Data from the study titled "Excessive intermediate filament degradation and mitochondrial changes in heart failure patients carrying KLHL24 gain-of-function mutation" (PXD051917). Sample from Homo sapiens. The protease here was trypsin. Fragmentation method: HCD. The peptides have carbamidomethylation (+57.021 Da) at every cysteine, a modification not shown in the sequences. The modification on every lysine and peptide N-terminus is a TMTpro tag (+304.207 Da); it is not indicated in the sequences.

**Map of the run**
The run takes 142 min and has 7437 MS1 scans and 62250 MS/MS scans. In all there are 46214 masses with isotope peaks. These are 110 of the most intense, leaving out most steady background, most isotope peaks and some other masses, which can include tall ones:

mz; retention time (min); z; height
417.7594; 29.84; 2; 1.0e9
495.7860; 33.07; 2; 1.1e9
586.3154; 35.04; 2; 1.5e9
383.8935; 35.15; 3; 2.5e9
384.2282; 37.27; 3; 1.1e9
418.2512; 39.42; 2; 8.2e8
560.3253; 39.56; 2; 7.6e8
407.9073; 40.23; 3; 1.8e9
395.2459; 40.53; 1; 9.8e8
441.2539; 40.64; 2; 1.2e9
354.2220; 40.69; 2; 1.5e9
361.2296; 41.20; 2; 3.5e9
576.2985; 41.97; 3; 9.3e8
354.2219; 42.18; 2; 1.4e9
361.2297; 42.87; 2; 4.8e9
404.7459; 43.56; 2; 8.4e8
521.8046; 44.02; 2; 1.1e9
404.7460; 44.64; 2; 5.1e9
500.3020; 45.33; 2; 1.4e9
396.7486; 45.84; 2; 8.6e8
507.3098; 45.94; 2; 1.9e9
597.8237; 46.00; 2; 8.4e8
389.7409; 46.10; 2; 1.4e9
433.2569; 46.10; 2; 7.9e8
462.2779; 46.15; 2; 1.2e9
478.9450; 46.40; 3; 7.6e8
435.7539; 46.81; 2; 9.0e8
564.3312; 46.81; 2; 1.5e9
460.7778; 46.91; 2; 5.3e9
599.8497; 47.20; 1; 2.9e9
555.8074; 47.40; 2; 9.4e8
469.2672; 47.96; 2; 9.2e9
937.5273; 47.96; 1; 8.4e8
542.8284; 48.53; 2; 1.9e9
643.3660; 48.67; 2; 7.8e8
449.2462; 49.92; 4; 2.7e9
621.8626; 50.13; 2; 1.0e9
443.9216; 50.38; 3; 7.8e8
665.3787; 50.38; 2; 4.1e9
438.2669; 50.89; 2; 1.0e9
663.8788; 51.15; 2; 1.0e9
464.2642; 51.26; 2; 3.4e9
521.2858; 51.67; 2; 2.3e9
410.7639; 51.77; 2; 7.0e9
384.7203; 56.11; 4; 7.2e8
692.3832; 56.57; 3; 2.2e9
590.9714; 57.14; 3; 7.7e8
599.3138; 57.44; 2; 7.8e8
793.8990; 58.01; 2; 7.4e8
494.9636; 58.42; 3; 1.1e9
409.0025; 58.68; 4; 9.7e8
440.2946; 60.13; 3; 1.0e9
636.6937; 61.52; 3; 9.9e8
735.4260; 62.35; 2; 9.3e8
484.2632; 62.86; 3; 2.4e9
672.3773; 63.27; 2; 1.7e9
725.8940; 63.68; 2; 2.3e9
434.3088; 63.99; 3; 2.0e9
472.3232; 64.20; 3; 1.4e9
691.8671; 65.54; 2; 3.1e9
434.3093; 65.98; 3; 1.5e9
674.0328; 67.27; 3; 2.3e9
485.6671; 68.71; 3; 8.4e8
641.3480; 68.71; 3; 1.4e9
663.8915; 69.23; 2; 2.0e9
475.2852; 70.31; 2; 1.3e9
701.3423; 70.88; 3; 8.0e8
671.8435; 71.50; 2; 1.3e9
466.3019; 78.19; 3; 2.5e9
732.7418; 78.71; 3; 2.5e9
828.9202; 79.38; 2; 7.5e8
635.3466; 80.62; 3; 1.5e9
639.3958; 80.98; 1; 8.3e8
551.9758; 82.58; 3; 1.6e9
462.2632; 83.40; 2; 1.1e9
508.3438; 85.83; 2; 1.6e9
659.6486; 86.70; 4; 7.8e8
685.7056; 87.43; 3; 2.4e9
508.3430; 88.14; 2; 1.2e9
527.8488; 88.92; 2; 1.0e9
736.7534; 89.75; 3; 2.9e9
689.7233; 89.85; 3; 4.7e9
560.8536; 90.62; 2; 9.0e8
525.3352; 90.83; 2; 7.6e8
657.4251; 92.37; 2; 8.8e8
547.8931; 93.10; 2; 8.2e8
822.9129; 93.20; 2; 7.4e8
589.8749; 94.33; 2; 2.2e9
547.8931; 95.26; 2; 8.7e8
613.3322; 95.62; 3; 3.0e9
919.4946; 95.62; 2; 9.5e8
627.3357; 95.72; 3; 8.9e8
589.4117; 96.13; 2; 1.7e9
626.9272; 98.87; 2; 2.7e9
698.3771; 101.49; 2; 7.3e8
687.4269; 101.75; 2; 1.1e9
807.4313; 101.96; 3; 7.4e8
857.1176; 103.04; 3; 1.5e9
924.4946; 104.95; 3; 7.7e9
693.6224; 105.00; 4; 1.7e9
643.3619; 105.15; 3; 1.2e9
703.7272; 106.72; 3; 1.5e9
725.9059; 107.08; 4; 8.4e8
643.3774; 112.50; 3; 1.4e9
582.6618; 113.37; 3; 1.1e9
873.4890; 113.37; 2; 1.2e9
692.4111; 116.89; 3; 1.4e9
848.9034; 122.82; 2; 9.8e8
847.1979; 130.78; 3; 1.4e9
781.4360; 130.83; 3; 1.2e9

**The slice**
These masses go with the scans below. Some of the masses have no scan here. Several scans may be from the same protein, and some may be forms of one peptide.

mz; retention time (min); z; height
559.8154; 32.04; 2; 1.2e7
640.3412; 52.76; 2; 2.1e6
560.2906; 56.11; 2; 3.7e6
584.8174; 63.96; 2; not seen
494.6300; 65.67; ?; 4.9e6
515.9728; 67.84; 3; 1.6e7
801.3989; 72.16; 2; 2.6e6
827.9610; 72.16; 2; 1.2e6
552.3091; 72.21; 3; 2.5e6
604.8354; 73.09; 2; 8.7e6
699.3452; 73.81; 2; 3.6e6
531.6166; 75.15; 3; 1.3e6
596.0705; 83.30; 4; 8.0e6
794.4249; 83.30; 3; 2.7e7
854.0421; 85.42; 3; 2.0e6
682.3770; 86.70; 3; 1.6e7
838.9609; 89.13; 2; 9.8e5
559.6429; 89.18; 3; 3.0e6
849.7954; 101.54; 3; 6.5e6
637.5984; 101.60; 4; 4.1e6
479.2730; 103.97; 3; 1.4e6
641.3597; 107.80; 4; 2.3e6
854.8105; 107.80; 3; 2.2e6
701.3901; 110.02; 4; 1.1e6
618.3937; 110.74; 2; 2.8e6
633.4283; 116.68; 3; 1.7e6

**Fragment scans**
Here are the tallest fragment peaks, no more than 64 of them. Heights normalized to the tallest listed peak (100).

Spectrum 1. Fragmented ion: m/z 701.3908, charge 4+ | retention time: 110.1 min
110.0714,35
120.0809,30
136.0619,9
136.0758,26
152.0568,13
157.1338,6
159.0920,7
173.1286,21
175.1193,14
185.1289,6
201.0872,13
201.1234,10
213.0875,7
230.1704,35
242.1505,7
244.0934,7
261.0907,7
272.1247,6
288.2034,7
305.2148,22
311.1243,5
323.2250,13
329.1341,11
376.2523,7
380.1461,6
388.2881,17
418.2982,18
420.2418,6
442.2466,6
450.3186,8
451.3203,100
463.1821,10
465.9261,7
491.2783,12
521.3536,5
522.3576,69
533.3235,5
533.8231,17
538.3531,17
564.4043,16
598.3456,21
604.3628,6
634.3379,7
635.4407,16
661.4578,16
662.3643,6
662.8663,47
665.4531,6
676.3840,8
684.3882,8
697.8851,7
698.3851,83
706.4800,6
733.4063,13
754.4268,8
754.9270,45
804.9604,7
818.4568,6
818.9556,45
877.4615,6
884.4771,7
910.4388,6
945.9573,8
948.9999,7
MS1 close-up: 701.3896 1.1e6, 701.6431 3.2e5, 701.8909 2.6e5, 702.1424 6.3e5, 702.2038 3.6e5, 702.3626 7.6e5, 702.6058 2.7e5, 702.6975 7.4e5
Proposed sequence: DVDKEEALQMEAEALAK
Posterior probability: 99%
Lower-ranked matches: none in contention
Ions assigned: [(451.3203, "y1"), (698.3851, "b7^2"), (522.3576, "y2"), (662.8663, "b6^2"), (754.9270, "b8^2"), (818.9556, "b9^2"), (305.2148, "intact tag"), (598.3456, "b5^2"), (533.8231, "b4^2"), (635.4407, "y3"), (201.0872, "internal-EA"), (261.0907, "internal-ME"), (884.4771, "b10^2"), (242.1505, "internal-LQ"), (634.3379, "b3"), (948.9999, "b11^2"), (185.1289, "internal-AL"), (157.1338, "internal-AL-CO"), (420.2418, "b1"), (272.1247, "internal-AEA"), (706.4800, "y4")]

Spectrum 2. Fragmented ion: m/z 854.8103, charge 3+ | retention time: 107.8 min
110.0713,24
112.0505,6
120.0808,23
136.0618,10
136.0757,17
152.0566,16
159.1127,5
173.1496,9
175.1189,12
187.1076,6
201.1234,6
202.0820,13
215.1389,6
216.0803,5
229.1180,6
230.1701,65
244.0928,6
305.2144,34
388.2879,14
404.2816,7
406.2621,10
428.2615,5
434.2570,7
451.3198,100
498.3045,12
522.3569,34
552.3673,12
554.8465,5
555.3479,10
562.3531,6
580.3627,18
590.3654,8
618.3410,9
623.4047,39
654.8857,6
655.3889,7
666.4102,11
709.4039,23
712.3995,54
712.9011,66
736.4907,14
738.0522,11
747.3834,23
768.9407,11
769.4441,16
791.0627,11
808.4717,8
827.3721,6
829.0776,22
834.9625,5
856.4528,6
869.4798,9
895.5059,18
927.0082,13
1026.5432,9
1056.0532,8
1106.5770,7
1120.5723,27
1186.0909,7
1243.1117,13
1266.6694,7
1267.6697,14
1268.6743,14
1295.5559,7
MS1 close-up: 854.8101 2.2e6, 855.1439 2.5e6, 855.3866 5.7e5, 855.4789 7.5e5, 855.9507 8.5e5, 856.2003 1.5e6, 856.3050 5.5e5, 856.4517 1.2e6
Proposed sequence: EKELAEDIMSVEEK
Posterior probability: 99%
Lower-ranked matches: none in contention
Ions assigned: [(451.3198, "y1"), (712.9011, "b7^2 M+1"), (712.3995, "b7^2"), (305.2144, "intact tag"), (709.4039, "y3"), (580.3627, "y2"), (895.5059, "y5"), (769.4441, "b8^2 M+1"), (498.3045, "b3^2"), (768.9407, "b8^2"), (406.2621, "a1"), (1026.5432, "y6"), (808.4717, "y4"), (590.3654, "b5^2"), (434.2570, "b1"), (655.3889, "b6^2 M+1"), (654.8857, "b6^2"), (562.3531, "y2-H2O"), (554.8465, "b4^2")]

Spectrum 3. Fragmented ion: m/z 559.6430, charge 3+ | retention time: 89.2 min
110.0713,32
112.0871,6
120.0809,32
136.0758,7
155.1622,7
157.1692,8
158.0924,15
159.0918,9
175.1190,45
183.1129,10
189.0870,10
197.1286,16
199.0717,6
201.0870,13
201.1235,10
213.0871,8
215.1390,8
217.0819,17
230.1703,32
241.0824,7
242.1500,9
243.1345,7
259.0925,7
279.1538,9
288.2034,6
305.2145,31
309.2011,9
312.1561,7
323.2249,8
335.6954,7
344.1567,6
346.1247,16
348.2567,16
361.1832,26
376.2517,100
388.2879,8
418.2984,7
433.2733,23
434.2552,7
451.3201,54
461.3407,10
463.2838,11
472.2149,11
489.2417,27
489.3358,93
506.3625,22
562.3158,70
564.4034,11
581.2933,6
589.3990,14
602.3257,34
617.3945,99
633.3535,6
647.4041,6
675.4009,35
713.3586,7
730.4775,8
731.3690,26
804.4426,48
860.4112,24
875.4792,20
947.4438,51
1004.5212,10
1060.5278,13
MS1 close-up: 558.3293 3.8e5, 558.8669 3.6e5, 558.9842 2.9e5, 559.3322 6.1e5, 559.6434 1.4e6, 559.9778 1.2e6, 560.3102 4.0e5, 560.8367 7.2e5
Proposed sequence: ALQISEEIQGER
Posterior probability: 99%
Lower-ranked matches: none in contention
Ions assigned: [(376.2517, "b1"), (617.3945, "b3"), (489.3358, "b2"), (947.4438, "y8"), (175.1190, "y1"), (602.3257, "y5"), (305.2145, "intact tag"), (489.2417, "y4"), (731.3690, "y6"), (361.1832, "y3"), (860.4112, "y7"), (217.0819, "internal-SE"), (346.1247, "internal-SEE"), (348.2567, "a1"), (158.0924, "y1-NH3"), (589.3990, "a3"), (1060.5278, "y9"), (472.2149, "y4-NH3"), (189.0870, "internal-SE-CO"), (183.1129, "internal-IS-H2O"), (461.3407, "a2"), (201.1235, "internal-IS"), (242.1500, "internal-LQ"), (730.4775, "b4"), (215.1390, "internal-EI-CO"), (243.1345, "internal-EI"), (713.3586, "y6-H2O"), (241.0824, "internal-EE-H2O"), (259.0925, "internal-EE"), (199.0717, "internal-SE-H2O"), (344.1567, "y3-NH3"), (112.0871, "Imm-R-NH3")]

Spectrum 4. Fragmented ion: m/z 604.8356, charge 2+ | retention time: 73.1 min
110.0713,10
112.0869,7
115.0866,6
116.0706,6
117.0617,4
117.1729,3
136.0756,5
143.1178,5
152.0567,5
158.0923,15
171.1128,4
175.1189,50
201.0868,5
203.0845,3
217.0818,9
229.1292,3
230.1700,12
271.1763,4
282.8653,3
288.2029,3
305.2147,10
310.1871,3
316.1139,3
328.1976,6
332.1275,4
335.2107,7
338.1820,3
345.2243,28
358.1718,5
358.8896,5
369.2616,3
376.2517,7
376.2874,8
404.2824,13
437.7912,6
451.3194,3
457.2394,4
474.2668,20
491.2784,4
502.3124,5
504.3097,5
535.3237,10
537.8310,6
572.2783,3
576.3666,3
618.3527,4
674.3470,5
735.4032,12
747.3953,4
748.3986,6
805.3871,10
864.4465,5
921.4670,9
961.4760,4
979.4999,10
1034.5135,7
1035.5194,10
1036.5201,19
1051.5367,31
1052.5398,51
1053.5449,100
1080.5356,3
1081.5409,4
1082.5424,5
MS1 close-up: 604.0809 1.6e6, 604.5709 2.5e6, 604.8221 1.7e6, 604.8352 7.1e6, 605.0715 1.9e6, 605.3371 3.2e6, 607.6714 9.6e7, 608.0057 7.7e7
Proposed sequence: VMAEEGLR
Posterior probability: 99%
Lower-ranked matches: none in contention
Ions assigned: [(175.1189, "y1"), (345.2243, "y3"), (474.2668, "y4"), (158.0923, "y1-NH3"), (404.2824, "b1"), (735.4032, "b4"), (535.3237, "b2"), (305.2147, "intact tag"), (805.3871, "y7"), (921.4670, "b6"), (376.2874, "a1"), (112.0869, "Imm-R-NH3"), (328.1976, "y3-NH3"), (674.3470, "y6"), (864.4465, "b5"), (271.1763, "y2-NH3"), (457.2394, "y4-NH3"), (332.1275, "internal-MAE"), (288.2029, "y2"), (316.1139, "internal-EEG")]

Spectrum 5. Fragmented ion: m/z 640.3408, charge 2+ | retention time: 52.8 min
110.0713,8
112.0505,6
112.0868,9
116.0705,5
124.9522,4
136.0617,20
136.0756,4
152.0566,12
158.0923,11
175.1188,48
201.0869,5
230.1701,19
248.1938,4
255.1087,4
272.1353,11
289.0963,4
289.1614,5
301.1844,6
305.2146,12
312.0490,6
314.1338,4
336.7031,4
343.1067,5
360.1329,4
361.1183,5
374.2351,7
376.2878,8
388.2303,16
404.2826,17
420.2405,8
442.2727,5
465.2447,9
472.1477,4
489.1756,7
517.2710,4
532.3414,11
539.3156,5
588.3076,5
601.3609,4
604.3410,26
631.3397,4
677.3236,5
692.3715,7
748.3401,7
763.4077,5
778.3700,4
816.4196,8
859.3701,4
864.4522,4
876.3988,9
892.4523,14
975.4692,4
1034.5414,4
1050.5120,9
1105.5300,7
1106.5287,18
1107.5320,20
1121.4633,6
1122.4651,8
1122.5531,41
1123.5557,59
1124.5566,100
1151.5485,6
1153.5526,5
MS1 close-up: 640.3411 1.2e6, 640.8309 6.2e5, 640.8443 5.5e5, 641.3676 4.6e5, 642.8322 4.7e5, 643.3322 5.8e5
Proposed sequence: VQCAEVNR
Posterior probability: 99%
Lower-ranked matches: none in contention
Ions assigned: [(175.1188, "y1"), (404.2826, "b1"), (388.2303, "y3"), (892.4523, "b5"), (305.2146, "intact tag"), (532.3414, "b2"), (158.0923, "y1-NH3"), (272.1353, "y2-NH3"), (876.3988, "y7"), (112.0868, "Imm-R-NH3"), (376.2878, "a1"), (692.3715, "b3"), (489.1756, "internal-QCAE"), (748.3401, "y6"), (763.4077, "b4"), (289.1614, "y2"), (361.1183, "internal-CAE"), (343.1067, "internal-CAE-H2O"), (588.3076, "y5"), (859.3701, "y7-NH3"), (360.1329, "internal-QCA"), (517.2710, "y4"), (864.4522, "a5"), (631.3397, "prec-H2O^2")]

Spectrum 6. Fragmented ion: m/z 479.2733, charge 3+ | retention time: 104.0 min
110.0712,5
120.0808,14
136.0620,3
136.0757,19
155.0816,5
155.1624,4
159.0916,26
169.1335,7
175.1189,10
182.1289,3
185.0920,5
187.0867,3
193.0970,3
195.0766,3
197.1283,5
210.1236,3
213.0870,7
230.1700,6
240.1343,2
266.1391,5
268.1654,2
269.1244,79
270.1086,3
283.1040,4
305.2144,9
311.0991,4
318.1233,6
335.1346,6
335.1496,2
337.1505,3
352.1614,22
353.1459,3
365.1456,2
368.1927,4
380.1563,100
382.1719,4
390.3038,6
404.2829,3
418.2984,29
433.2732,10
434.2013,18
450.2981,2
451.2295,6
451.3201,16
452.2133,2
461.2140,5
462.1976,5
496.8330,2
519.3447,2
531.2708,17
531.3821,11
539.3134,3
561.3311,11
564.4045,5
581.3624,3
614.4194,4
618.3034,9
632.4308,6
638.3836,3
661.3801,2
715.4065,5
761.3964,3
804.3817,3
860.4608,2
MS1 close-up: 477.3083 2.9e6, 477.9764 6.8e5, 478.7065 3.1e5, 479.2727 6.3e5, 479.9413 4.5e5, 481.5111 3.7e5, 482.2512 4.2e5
Proposed sequence: LITWSPVCR
Posterior probability: 99%
Lower-ranked matches: none in contention
Ions assigned: [(418.2984, "b1"), (159.0916, "Imm-W"), (531.2708, "y4"), (531.3821, "b2"), (175.1189, "y1"), (305.2144, "intact tag"), (618.3034, "y5"), (390.3038, "a1"), (318.1233, "y2-NH3"), (632.4308, "b3"), (266.1391, "y4^2"), (614.4194, "b3-H2O"), (804.3817, "y6"), (335.1496, "y2")]

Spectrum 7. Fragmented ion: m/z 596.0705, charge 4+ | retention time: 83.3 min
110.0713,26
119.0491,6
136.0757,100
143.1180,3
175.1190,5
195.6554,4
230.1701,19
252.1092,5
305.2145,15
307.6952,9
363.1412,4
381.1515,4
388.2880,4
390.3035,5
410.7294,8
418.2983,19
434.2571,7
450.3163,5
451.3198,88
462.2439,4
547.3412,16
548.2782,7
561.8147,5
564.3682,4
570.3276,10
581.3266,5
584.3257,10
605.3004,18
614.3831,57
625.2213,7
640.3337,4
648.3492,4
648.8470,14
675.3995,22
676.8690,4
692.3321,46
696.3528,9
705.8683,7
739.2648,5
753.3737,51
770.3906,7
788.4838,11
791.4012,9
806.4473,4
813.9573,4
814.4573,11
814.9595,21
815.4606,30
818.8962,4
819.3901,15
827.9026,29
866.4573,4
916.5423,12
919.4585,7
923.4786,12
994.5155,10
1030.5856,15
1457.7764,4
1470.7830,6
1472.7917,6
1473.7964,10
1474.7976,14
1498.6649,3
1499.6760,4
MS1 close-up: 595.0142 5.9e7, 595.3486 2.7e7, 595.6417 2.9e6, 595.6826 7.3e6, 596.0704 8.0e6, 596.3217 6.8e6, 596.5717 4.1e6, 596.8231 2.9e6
Proposed sequence: IEQLQNHENEDIYK
Posterior probability: 99%
Lower-ranked matches: none in contention
Ions assigned: [(136.0757, "Imm-Y"), (451.3198, "y1"), (614.3831, "y2"), (827.9026, "b11^2"), (110.0713, "Imm-H"), (675.3995, "b3"), (418.2983, "b1"), (547.3412, "b2"), (305.2145, "intact tag"), (1030.5856, "b6"), (819.3901, "b11-NH3^2"), (648.8470, "b8^2"), (916.5423, "b5"), (788.4838, "b4"), (584.3257, "b7^2"), (307.6952, "y2^2"), (705.8683, "b9^2"), (770.3906, "b10^2"), (252.1092, "internal-NH"), (390.3035, "a1"), (363.1412, "internal-NHE-H2O"), (818.8962, "b11-H2O^2"), (381.1515, "internal-NHE"), (640.3337, "b8-NH3^2")]
Probably mixed in: EFDGIGAVSGGGATSR, 3+, precursor 595.64. Ions: y1 175.1190, y6 548.2782, b2 581.3266, y7 605.3004, y8 692.3321, b3 696.3528, b4 753.3737, y9 791.4012, b5 866.4573, y11 919.4585, b6 923.4786, b7 994.5155

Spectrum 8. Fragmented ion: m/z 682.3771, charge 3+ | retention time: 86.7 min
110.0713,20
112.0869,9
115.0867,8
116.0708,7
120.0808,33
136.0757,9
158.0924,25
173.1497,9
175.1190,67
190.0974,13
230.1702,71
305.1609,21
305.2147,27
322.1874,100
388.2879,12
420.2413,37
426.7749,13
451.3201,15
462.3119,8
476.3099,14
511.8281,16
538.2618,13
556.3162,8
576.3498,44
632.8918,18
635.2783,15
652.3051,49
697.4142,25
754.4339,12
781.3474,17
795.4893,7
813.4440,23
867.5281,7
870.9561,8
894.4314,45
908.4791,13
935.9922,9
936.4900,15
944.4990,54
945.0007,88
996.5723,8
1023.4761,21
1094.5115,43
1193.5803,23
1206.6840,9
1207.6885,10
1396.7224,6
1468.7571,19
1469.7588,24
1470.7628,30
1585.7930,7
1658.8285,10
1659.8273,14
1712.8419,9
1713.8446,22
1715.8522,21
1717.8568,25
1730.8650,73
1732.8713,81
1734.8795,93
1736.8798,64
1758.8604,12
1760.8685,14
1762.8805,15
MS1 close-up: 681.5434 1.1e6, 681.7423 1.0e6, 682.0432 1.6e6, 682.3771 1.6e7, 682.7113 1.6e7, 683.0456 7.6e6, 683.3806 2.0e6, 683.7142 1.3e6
Proposed sequence: DKVAELENSEFR
Posterior probability: 99%
Lower-ranked matches: none in contention
Ions assigned: [(322.1874, "y2"), (175.1190, "y1"), (652.3051, "y5"), (894.4314, "y7"), (576.3498, "b5^2"), (1094.5115, "y9"), (420.2413, "b1"), (120.0808, "Imm-F"), (305.2147, "intact tag"), (158.0924, "y1-NH3"), (697.4142, "b7^2"), (1193.5803, "y10"), (813.4440, "y11^2"), (1023.4761, "y8"), (305.1609, "y2-NH3"), (632.8918, "b6^2"), (781.3474, "y6"), (511.8281, "b4^2"), (635.2783, "y5-NH3"), (476.3099, "b3^2"), (538.2618, "y4"), (426.7749, "b2^2"), (754.4339, "b8^2"), (112.0869, "Imm-R-NH3")]

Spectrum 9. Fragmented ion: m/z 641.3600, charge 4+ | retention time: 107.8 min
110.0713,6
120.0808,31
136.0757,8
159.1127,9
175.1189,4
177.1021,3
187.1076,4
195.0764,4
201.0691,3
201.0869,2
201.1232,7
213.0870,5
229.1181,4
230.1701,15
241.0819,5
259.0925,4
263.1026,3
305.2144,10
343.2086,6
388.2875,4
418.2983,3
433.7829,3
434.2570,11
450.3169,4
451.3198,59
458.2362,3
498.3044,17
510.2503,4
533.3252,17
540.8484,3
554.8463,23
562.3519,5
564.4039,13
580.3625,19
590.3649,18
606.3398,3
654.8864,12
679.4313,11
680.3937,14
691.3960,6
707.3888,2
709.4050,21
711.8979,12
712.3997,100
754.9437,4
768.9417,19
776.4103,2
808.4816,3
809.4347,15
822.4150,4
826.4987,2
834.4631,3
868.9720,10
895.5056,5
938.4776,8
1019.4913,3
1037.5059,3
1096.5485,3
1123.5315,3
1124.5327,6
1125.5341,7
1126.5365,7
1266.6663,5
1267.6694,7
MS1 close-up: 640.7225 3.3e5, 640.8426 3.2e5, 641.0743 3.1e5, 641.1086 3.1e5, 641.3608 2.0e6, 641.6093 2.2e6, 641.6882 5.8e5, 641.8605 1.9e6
The same neutral mass as scan 2, in a different charge state and at about the same time. The peaks in common include that scan's b5^2, b6^2, b7^2, b8^2, y1, y2, y3 and y5.
Proposed sequence: EKELAEDIMSVEEK
Posterior probability: 99%
Lower-ranked matches: none in contention
Ions assigned: [(712.3997, "b7^2"), (451.3198, "y1"), (554.8463, "b4^2"), (709.4050, "y3"), (580.3625, "y2"), (768.9417, "b8^2"), (590.3649, "b5^2"), (498.3044, "b3^2"), (654.8864, "b6^2"), (434.2570, "b1"), (868.9720, "b10-H2O^2"), (305.2144, "intact tag"), (159.1127, "internal-SV-CO"), (201.1232, "internal-DI-CO"), (691.3960, "y3-H2O"), (562.3519, "y2-H2O"), (895.5056, "y5"), (241.0819, "internal-EE-H2O"), (229.1181, "internal-DI"), (259.0925, "internal-EE"), (187.1076, "internal-SV"), (433.7829, "b2^2"), (834.4631, "b9^2"), (201.0869, "internal-AE")]

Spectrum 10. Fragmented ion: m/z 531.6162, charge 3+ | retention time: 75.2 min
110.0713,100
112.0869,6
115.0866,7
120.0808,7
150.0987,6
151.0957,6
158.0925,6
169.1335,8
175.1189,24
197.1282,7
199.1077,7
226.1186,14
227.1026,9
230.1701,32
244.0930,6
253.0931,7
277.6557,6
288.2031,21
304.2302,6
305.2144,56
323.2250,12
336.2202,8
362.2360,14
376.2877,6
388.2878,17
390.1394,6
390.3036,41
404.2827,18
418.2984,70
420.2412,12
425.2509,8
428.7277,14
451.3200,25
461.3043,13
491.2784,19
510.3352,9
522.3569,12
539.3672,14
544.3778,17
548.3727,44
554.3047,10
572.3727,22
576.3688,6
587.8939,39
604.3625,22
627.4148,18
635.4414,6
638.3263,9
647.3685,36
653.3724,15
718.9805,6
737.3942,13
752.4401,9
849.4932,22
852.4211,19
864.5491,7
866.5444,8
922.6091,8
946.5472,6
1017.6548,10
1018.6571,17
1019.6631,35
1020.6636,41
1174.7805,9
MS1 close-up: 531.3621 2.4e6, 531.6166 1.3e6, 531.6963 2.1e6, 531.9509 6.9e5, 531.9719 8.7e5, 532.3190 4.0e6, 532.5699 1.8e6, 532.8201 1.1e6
Proposed sequence: DALHDVQFSTR
Posterior probability: 99%
Lower-ranked matches: none in contention
Ions assigned: [(110.0713, "Imm-H"), (305.2144, "intact tag"), (175.1189, "y1"), (604.3625, "b3"), (852.4211, "y7"), (491.2784, "b2"), (428.7277, "b5^2"), (737.3942, "y6"), (420.2412, "b1"), (638.3263, "y5"), (120.0808, "Imm-F"), (158.0925, "y1-NH3"), (576.3688, "a3"), (112.0869, "Imm-R-NH3")]

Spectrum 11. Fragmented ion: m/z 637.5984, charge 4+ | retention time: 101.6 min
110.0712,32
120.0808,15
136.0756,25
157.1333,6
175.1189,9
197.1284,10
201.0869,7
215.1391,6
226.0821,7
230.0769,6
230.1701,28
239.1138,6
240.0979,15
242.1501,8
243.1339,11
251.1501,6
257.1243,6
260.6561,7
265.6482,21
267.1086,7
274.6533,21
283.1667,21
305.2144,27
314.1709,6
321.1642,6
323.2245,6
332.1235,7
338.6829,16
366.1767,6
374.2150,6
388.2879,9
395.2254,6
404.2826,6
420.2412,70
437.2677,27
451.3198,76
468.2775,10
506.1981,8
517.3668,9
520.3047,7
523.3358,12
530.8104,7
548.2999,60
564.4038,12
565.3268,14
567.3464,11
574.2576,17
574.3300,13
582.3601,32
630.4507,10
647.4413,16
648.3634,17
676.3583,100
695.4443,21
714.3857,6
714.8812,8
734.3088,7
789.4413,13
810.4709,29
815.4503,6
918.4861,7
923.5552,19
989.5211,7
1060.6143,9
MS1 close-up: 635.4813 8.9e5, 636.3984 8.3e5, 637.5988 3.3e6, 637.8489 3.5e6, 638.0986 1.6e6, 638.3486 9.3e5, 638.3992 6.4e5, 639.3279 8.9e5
Proposed sequence: DQQLEALQQEHLDLMK
Posterior probability: 99%
Lower-ranked matches: none in contention
Ions assigned: [(676.3583, "b3"), (451.3198, "y1"), (420.2412, "b1"), (548.2999, "b2"), (110.0712, "Imm-H"), (582.3601, "y2"), (810.4709, "y4"), (305.2144, "intact tag"), (283.1667, "y2-NH3^2"), (695.4443, "y3"), (923.5552, "y5"), (648.3634, "a3"), (789.4413, "b4"), (243.1339, "internal-LE"), (1060.6143, "y6"), (242.1501, "internal-QL"), (714.8812, "y9-NH3^2"), (918.4861, "b5"), (989.5211, "b6"), (520.3047, "a2"), (201.0869, "internal-EA"), (267.1086, "internal-EH"), (530.8104, "y6^2"), (366.1767, "internal-HLD"), (815.4503, "y11^2"), (714.3857, "y9-H2O^2"), (314.1709, "internal-LEA"), (239.1138, "internal-EH-CO"), (251.1501, "internal-HL"), (257.1243, "internal-QQ"), (215.1391, "internal-LE-CO")]

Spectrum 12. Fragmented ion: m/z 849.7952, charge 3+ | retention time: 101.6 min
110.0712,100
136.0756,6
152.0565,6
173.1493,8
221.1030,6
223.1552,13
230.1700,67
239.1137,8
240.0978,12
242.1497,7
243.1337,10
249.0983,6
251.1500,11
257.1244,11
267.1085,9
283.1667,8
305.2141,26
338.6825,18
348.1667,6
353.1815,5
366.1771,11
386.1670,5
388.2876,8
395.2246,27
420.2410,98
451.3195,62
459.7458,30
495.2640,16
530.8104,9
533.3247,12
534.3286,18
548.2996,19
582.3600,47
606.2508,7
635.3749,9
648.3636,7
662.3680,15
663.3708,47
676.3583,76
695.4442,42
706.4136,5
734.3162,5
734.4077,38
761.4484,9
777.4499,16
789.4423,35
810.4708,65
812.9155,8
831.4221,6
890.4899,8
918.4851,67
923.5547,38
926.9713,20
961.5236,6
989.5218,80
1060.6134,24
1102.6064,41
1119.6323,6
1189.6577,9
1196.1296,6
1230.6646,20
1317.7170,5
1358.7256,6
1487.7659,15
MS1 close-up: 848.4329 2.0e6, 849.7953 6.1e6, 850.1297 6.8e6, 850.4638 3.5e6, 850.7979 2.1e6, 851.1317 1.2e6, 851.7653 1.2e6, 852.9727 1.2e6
The same neutral mass as scan 11, in a different charge state and at about the same time. The peaks in common include that scan's b6, y1, y2, y3, y4, y5, y6 and y6^2.
Proposed sequence: DQQLEALQQEHLDLMK
Posterior probability: 99%
Lower-ranked matches: none in contention
Ions assigned: [(110.0712, "Imm-H"), (420.2410, "b1"), (989.5218, "b6"), (676.3583, "b3"), (918.4851, "b5"), (810.4708, "y4"), (451.3195, "y1"), (582.3600, "y2"), (695.4442, "y3"), (1102.6064, "b7"), (923.5547, "y5"), (789.4423, "b4"), (305.2141, "intact tag"), (1060.6134, "y6"), (926.9713, "b13^2"), (1230.6646, "b8"), (548.2996, "b2"), (1487.7659, "b10"), (223.1552, "internal-HL-CO"), (251.1500, "internal-HL"), (257.1244, "internal-QQ"), (366.1771, "internal-HLD"), (243.1337, "internal-LE"), (761.4484, "a4"), (267.1085, "internal-EH"), (530.8104, "y6^2"), (1189.6577, "y7"), (283.1667, "y2-NH3^2"), (812.9155, "b11^2"), (239.1137, "internal-EH-CO"), (890.4899, "a5"), (242.1497, "internal-QL"), (648.3636, "a3"), (1358.7256, "b9"), (249.0983, "internal-EH-H2O"), (961.5236, "a6"), (1317.7170, "y8"), (386.1670, "internal-QQE")]

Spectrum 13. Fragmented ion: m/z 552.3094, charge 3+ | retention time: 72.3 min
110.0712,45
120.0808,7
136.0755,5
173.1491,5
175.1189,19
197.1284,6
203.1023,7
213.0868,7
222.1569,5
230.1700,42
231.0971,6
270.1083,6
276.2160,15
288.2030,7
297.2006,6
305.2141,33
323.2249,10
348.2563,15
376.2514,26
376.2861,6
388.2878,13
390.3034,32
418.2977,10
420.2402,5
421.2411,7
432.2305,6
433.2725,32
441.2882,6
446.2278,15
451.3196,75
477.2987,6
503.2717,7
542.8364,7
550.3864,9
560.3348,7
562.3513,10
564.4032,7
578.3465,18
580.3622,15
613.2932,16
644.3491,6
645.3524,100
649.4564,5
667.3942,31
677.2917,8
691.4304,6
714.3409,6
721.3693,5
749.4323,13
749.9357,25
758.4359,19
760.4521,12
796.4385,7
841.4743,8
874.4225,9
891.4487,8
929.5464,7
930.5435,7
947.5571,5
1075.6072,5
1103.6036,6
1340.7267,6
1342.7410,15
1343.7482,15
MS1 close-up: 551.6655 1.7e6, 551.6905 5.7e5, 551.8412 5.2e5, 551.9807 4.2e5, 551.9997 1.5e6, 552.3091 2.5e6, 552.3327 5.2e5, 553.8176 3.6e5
Proposed sequence: AGPDLTESEK
Posterior probability: 99%
Lower-ranked matches: none in contention
Ions assigned: [(645.3524, "b4"), (451.3196, "y1"), (305.2141, "intact tag"), (433.2725, "b2"), (667.3942, "y3"), (376.2514, "b1"), (758.4359, "b5"), (348.2563, "a1"), (580.3622, "y2"), (562.3513, "y2-H2O"), (841.4743, "b6-H2O"), (796.4385, "y4"), (270.1083, "internal-GPD")]

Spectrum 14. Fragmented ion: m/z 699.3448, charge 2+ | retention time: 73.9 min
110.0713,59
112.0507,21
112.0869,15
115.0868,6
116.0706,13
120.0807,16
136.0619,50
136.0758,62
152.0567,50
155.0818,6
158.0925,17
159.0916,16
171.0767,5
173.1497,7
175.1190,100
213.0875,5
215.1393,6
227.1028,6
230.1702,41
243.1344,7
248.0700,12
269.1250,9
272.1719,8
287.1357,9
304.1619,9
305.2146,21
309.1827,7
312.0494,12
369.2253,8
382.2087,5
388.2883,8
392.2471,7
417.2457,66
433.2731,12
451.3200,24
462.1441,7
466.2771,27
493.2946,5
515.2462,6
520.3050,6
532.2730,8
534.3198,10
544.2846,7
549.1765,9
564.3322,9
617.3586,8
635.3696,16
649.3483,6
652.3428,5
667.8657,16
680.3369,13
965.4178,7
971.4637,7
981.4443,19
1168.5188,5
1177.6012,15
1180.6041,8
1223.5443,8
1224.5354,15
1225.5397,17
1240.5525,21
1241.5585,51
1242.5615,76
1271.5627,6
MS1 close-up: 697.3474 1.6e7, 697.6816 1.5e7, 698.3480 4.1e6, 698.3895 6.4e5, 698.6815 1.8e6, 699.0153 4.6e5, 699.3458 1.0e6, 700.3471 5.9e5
Proposed sequence: QSCWDLER
Posterior probability: 99%
Lower-ranked matches: none in contention
Ions assigned: [(175.1190, "y1"), (417.2457, "y3"), (305.2146, "intact tag"), (981.4443, "b5"), (158.0925, "y1-NH3"), (159.0916, "Imm-W"), (112.0869, "Imm-R-NH3"), (680.3369, "b3"), (433.2731, "b1"), (304.1619, "y2"), (549.1765, "internal-SCWD"), (287.1357, "y2-NH3"), (532.2730, "y4"), (462.1441, "internal-CWD"), (965.4178, "y7"), (515.2462, "y4-NH3"), (520.3050, "b2"), (652.3428, "a3")]

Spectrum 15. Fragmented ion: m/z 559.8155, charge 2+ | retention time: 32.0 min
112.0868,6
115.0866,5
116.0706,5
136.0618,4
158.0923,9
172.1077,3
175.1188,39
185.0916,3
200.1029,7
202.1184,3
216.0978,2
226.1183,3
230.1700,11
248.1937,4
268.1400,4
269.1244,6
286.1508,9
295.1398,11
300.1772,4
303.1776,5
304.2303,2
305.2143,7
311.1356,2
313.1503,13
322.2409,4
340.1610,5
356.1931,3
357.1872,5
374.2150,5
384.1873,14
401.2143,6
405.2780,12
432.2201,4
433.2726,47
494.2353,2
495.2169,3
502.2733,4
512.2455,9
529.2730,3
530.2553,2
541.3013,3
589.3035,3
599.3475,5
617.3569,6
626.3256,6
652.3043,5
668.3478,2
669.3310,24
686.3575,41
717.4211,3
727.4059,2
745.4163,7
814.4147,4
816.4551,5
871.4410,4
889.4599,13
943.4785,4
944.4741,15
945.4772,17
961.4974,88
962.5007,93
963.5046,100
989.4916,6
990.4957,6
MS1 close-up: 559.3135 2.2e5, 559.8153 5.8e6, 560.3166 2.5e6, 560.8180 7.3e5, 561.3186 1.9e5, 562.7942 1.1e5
Proposed sequence: QPSQAQR
Posterior probability: 99%
Lower-ranked matches: none in contention
Ions assigned: [(433.2726, "b1"), (686.3575, "y6"), (175.1188, "y1"), (669.3310, "y6-NH3"), (384.1873, "internal-PSQA"), (313.1503, "internal-PSQ"), (405.2780, "a1"), (295.1398, "internal-PSQ-H2O"), (158.0923, "y1-NH3"), (512.2455, "internal-PSQAQ"), (286.1508, "y2-NH3"), (305.2143, "intact tag"), (745.4163, "b4"), (617.3569, "b3"), (112.0868, "Imm-R-NH3"), (816.4551, "b5"), (599.3475, "b3-H2O"), (374.2150, "y3"), (357.1872, "y3-NH3"), (303.1776, "y2"), (502.2733, "y4"), (589.3035, "y5"), (717.4211, "a4"), (668.3478, "y6-H2O"), (727.4059, "b4-H2O")]

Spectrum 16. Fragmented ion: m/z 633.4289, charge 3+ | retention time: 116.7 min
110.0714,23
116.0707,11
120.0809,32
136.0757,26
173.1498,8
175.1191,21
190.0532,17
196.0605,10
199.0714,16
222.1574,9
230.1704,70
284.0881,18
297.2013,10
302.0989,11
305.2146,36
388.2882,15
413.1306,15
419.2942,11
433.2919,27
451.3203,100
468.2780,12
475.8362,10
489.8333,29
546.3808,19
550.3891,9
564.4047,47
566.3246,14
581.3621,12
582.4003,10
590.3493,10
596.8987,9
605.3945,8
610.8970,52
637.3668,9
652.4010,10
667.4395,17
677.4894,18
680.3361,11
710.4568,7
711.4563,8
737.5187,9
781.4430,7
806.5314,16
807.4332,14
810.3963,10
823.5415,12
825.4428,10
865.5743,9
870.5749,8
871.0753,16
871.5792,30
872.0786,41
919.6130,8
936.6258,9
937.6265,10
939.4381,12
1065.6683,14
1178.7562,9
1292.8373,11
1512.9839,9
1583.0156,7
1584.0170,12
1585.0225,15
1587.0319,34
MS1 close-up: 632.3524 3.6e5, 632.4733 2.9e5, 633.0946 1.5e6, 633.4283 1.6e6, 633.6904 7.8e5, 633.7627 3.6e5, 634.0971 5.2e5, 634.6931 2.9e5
Proposed sequence: KGALLELLK via the M+1 peak
Posterior probability: 90%
Lower-ranked matches: none in contention
Ions assigned: [(451.3203, "y1"), (610.8970, "b6^2"), (564.4047, "y2"), (305.2146, "intact tag"), (489.8333, "b4^2"), (433.2919, "b3^2"), (546.3808, "b5^2"), (677.4894, "y3"), (667.4395, "b7^2"), (806.5314, "y4"), (737.5187, "b1"), (865.5743, "b3"), (919.6130, "y5")]

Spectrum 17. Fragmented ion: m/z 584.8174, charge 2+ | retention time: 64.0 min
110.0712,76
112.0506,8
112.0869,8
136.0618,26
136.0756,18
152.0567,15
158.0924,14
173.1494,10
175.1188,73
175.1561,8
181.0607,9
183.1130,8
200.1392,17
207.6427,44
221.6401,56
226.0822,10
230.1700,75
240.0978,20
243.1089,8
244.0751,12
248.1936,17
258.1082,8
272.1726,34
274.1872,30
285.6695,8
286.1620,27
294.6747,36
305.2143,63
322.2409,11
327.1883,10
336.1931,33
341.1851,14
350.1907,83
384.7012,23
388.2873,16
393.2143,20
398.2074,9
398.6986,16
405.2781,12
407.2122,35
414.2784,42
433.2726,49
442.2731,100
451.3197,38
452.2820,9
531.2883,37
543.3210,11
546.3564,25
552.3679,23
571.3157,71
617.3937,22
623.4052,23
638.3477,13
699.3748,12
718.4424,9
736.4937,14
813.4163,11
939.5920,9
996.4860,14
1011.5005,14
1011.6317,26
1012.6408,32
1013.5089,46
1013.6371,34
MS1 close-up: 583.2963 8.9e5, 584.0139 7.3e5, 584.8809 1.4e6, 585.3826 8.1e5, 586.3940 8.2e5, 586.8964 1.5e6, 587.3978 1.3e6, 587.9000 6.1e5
Proposed sequence: FADQEVR
Posterior probability: 90%
Lower-ranked matches: none in contention
Ions assigned: [(175.1188, "y1"), (305.2143, "intact tag"), (531.2883, "y4"), (274.1872, "y2"), (158.0924, "y1-NH3"), (638.3477, "b3"), (452.2820, "b1"), (112.0869, "Imm-R-NH3")]

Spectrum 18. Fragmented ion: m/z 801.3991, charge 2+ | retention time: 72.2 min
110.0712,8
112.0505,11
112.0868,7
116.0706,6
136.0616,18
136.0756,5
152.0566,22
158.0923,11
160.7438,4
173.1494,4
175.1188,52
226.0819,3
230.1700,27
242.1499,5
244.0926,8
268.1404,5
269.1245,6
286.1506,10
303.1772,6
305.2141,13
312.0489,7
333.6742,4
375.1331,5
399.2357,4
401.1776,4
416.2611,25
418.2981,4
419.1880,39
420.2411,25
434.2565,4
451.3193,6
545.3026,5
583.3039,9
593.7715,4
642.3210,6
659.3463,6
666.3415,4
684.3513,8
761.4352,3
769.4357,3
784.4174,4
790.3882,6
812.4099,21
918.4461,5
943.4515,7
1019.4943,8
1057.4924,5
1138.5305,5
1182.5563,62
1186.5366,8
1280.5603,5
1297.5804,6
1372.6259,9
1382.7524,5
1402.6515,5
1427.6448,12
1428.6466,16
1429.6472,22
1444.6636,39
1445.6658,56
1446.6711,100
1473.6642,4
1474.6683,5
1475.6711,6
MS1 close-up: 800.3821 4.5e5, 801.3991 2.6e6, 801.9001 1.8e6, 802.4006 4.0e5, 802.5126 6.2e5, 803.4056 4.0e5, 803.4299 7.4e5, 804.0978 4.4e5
Proposed sequence: DYTQMNELQR
Posterior probability: 99%
Lower-ranked matches: none in contention
Ions assigned: [(1182.5563, "y9"), (175.1188, "y1"), (420.2411, "b1"), (416.2611, "y3"), (812.4099, "b4"), (305.2141, "intact tag"), (158.0923, "y1-NH3"), (286.1506, "y2-NH3"), (583.3039, "b2"), (1019.4943, "y8"), (684.3513, "b3"), (1186.5366, "b7"), (943.4515, "b5"), (112.0868, "Imm-R-NH3"), (303.1772, "y2"), (790.3882, "y6"), (642.3210, "y5-NH3"), (659.3463, "y5"), (918.4461, "y7"), (545.3026, "y4"), (136.0756, "Imm-Y"), (1057.4924, "b6"), (375.1331, "internal-MNE"), (784.4174, "a4"), (399.2357, "y3-NH3"), (666.3415, "b3-H2O")]

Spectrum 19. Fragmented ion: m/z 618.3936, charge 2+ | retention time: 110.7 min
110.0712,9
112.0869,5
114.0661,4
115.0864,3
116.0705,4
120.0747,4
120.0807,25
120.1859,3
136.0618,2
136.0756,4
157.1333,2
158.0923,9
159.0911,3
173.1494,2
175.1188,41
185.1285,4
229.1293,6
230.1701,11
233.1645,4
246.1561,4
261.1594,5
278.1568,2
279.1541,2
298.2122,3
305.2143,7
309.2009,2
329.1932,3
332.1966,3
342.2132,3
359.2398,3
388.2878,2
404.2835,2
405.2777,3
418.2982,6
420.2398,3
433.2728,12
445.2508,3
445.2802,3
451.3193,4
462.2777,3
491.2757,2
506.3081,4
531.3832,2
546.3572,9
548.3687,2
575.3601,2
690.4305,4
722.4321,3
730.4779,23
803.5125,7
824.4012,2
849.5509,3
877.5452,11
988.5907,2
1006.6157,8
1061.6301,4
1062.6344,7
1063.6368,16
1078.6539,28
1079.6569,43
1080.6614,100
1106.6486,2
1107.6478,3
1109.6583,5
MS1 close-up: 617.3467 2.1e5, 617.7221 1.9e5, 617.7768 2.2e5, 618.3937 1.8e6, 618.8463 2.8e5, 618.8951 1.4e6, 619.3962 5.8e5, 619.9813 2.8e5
Proposed sequence: QLALFLAR
Posterior probability: 99%
Lower-ranked matches: none in contention
Ions assigned: [(175.1188, "y1"), (120.0807, "Imm-F"), (730.4779, "b4"), (433.2728, "b1"), (877.5452, "b5"), (546.3572, "b2"), (158.0923, "y1-NH3"), (803.5125, "y7"), (305.2143, "intact tag"), (229.1293, "y2-NH3"), (112.0869, "Imm-R-NH3"), (690.4305, "y6"), (506.3081, "y4"), (246.1561, "y2"), (445.2802, "internal-LALF"), (342.2132, "y3-NH3"), (298.2122, "internal-LAL"), (332.1966, "internal-ALF"), (359.2398, "y3"), (405.2777, "a1"), (849.5509, "a5")]

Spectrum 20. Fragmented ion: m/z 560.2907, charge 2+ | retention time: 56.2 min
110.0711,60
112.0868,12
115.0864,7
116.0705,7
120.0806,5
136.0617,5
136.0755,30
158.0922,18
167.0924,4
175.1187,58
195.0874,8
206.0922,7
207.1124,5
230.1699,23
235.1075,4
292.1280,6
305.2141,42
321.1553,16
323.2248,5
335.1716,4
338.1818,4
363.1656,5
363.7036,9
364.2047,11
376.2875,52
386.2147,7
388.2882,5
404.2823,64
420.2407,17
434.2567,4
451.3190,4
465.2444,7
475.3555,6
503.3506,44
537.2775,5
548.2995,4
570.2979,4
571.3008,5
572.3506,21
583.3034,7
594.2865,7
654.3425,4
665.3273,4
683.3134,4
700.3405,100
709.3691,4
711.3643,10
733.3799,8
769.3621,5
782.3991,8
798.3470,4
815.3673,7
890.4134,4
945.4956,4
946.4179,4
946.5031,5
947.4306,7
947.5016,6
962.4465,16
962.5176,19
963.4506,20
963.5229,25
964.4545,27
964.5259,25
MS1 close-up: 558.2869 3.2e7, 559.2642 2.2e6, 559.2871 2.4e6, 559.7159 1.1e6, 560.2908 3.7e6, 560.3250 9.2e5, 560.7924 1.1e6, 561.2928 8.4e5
Proposed sequence: no confident match

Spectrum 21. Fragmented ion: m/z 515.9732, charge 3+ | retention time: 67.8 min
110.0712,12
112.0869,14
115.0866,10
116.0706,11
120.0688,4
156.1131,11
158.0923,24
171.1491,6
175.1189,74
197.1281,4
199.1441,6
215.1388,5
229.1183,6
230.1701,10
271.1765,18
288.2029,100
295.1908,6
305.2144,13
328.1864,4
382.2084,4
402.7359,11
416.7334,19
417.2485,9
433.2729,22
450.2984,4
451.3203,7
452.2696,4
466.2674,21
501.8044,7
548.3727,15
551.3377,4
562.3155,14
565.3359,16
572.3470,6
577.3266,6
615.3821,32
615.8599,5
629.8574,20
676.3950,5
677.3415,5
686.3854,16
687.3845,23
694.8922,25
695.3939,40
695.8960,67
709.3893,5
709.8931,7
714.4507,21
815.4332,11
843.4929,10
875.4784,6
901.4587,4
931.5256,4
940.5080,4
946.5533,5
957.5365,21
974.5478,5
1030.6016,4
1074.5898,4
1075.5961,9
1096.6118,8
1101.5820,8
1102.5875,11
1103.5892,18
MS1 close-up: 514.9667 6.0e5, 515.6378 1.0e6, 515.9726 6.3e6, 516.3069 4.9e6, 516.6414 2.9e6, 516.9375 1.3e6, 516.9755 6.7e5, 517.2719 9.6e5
Proposed sequence: QRNEVVVELR
Posterior probability: 99%
Lower-ranked matches: none in contention
Ions assigned: [(288.2029, "y2"), (175.1189, "y1"), (615.3821, "y5"), (158.0923, "y1-NH3"), (433.2729, "b1"), (466.2674, "b5^2"), (714.4507, "y6"), (957.5365, "y8"), (629.8574, "b8^2"), (416.7334, "b4^2"), (271.1765, "y2-NH3"), (565.3359, "b7^2"), (686.3854, "b3-NH3"), (112.0869, "Imm-R-NH3"), (305.2144, "intact tag"), (815.4332, "b4-NH3"), (843.4929, "y7"), (417.2485, "y3"), (1096.6118, "y9-NH3"), (171.1491, "internal-VV-CO"), (229.1183, "internal-EV"), (295.1908, "b2^2"), (199.1441, "internal-VV"), (572.3470, "b2-NH3"), (940.5080, "y8-NH3"), (1030.6016, "b6"), (931.5256, "b5"), (328.1864, "internal-EVV")]

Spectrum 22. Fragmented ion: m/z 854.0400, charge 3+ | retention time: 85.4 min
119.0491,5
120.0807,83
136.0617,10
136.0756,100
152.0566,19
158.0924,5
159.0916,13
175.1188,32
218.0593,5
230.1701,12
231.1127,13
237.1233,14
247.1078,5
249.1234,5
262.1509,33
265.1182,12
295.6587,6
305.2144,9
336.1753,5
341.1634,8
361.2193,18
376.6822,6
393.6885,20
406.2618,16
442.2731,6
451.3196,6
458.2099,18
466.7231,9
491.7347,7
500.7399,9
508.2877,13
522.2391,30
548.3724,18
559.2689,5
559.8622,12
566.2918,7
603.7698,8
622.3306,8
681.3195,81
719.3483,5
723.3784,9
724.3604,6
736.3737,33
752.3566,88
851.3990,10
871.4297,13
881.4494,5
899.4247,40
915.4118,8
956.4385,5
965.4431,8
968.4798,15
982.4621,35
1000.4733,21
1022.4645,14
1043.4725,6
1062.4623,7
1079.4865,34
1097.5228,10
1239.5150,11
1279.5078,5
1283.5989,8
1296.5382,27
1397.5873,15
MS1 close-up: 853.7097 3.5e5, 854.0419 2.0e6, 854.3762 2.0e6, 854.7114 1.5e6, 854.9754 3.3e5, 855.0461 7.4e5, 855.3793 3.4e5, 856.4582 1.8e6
Proposed sequence: TCDAFTYTGCGGNDNNFVSR
Posterior probability: 99%
Lower-ranked matches: none in contention
Ions assigned: [(136.0756, "Imm-Y"), (752.3566, "b4"), (120.0807, "Imm-F"), (681.3195, "b3"), (899.4247, "b5"), (982.4621, "b6-H2O"), (1079.4865, "y10"), (736.3737, "y6"), (262.1509, "y2"), (175.1188, "y1"), (1296.5382, "y12"), (1000.4733, "b6"), (361.2193, "y3"), (406.2618, "b1"), (1397.5873, "y13"), (237.1233, "internal-TY-CO"), (1022.4645, "y9"), (231.1127, "internal-FT-H2O"), (871.4297, "a5"), (508.2877, "y4"), (265.1182, "internal-TY"), (1239.5150, "y11"), (851.3990, "y7"), (305.2144, "intact tag"), (622.3306, "y5"), (965.4431, "y8"), (566.2918, "b2"), (1062.4623, "y10-NH3"), (724.3604, "a4"), (158.0924, "y1-NH3"), (247.1078, "internal-TY-H2O"), (249.1234, "internal-FT"), (218.0593, "internal-GC"), (719.3483, "y6-NH3"), (1279.5078, "y12-NH3")]

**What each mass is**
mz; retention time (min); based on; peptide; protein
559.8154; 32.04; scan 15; QPSQAQR; TTC19
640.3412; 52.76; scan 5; VQCAEVNR; GOLGA3
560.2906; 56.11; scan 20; unassigned; -
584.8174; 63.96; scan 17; FADQEVR; PIK3C2A
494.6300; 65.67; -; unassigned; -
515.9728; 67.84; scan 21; QRNEVVVELR; KPNA4
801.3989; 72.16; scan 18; DYTQMNELQR; GPX1
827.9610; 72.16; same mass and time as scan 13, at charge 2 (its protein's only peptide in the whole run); AGPDLTESEK; SORBS1 (or a close relative) (rests on one peptide)
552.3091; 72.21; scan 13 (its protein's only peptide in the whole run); AGPDLTESEK; SORBS1 (or a close relative) (rests on one peptide)
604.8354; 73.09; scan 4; VMAEEGLR; ABHD16A
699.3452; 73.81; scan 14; QSCWDLER; GOLGA3
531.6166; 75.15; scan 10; DALHDVQFSTR; PIK3C2A
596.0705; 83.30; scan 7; IEQLQNHENEDIYK; KPNA4
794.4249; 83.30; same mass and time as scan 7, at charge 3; IEQLQNHENEDIYK; KPNA4
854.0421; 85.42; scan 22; TCDAFTYTGCGGNDNNFVSR; TFPI2
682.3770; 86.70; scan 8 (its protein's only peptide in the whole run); DKVAELENSEFR; CD58 (rests on one peptide)
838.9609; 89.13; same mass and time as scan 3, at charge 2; ALQISEEIQGER; TTC19
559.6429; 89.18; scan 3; ALQISEEIQGER; TTC19
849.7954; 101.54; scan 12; DQQLEALQQEHLDLMK; GOLGA3
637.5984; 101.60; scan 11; DQQLEALQQEHLDLMK; GOLGA3
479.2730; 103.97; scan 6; LITWSPVCR; GPX1
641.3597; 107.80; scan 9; EKELAEDIMSVEEK; TTC19
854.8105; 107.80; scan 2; EKELAEDIMSVEEK; TTC19
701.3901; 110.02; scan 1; DVDKEEALQMEAEALAK; PIK3C2A
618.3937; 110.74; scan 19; QLALFLAR; ABHD16A
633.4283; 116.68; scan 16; KGALLELLK via the M+1 peak; -

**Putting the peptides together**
- Scans 1, 10 and 17: 3 peptides of Phosphatidylinositol 4-phosphate 3-kinase C2 domain-containing subunit alpha (PIK3C2A, O00443). These scans cover residues 25-41, 950-956 and 1016-1026 of its 1686 residues.
- Scans 2, 3, 9 and 15: 3 peptides of Tetratricopeptide repeat protein 19, mitochondrial (TTC19, Q6DKK2). These scans cover residues 216-229, 252-258 and 263-274 of its 380 residues.
- Scans 4 and 19: 2 peptides of Phosphatidylserine lipase ABHD16A (ABHD16A, O95870). These scans cover residues 461-468 and 526-533 of its 558 residues.
- Scans 5, 11, 12 and 14: 3 peptides of Golgin subfamily A member 3 (GOLGA3, Q08378). These scans cover residues 43-50, 475-482 and 709-724 of its 1498 residues.
- Scans 6 and 18: 2 peptides of Glutathione peroxidase 1 (GPX1, P07203). These scans cover residues 55-64 and 149-157 of its 203 residues.
- Scans 7 and 21: 2 peptides of Importin subunit alpha-3 (KPNA4, O00629). These scans cover residues 28-37 and 462-475 of its 521 residues.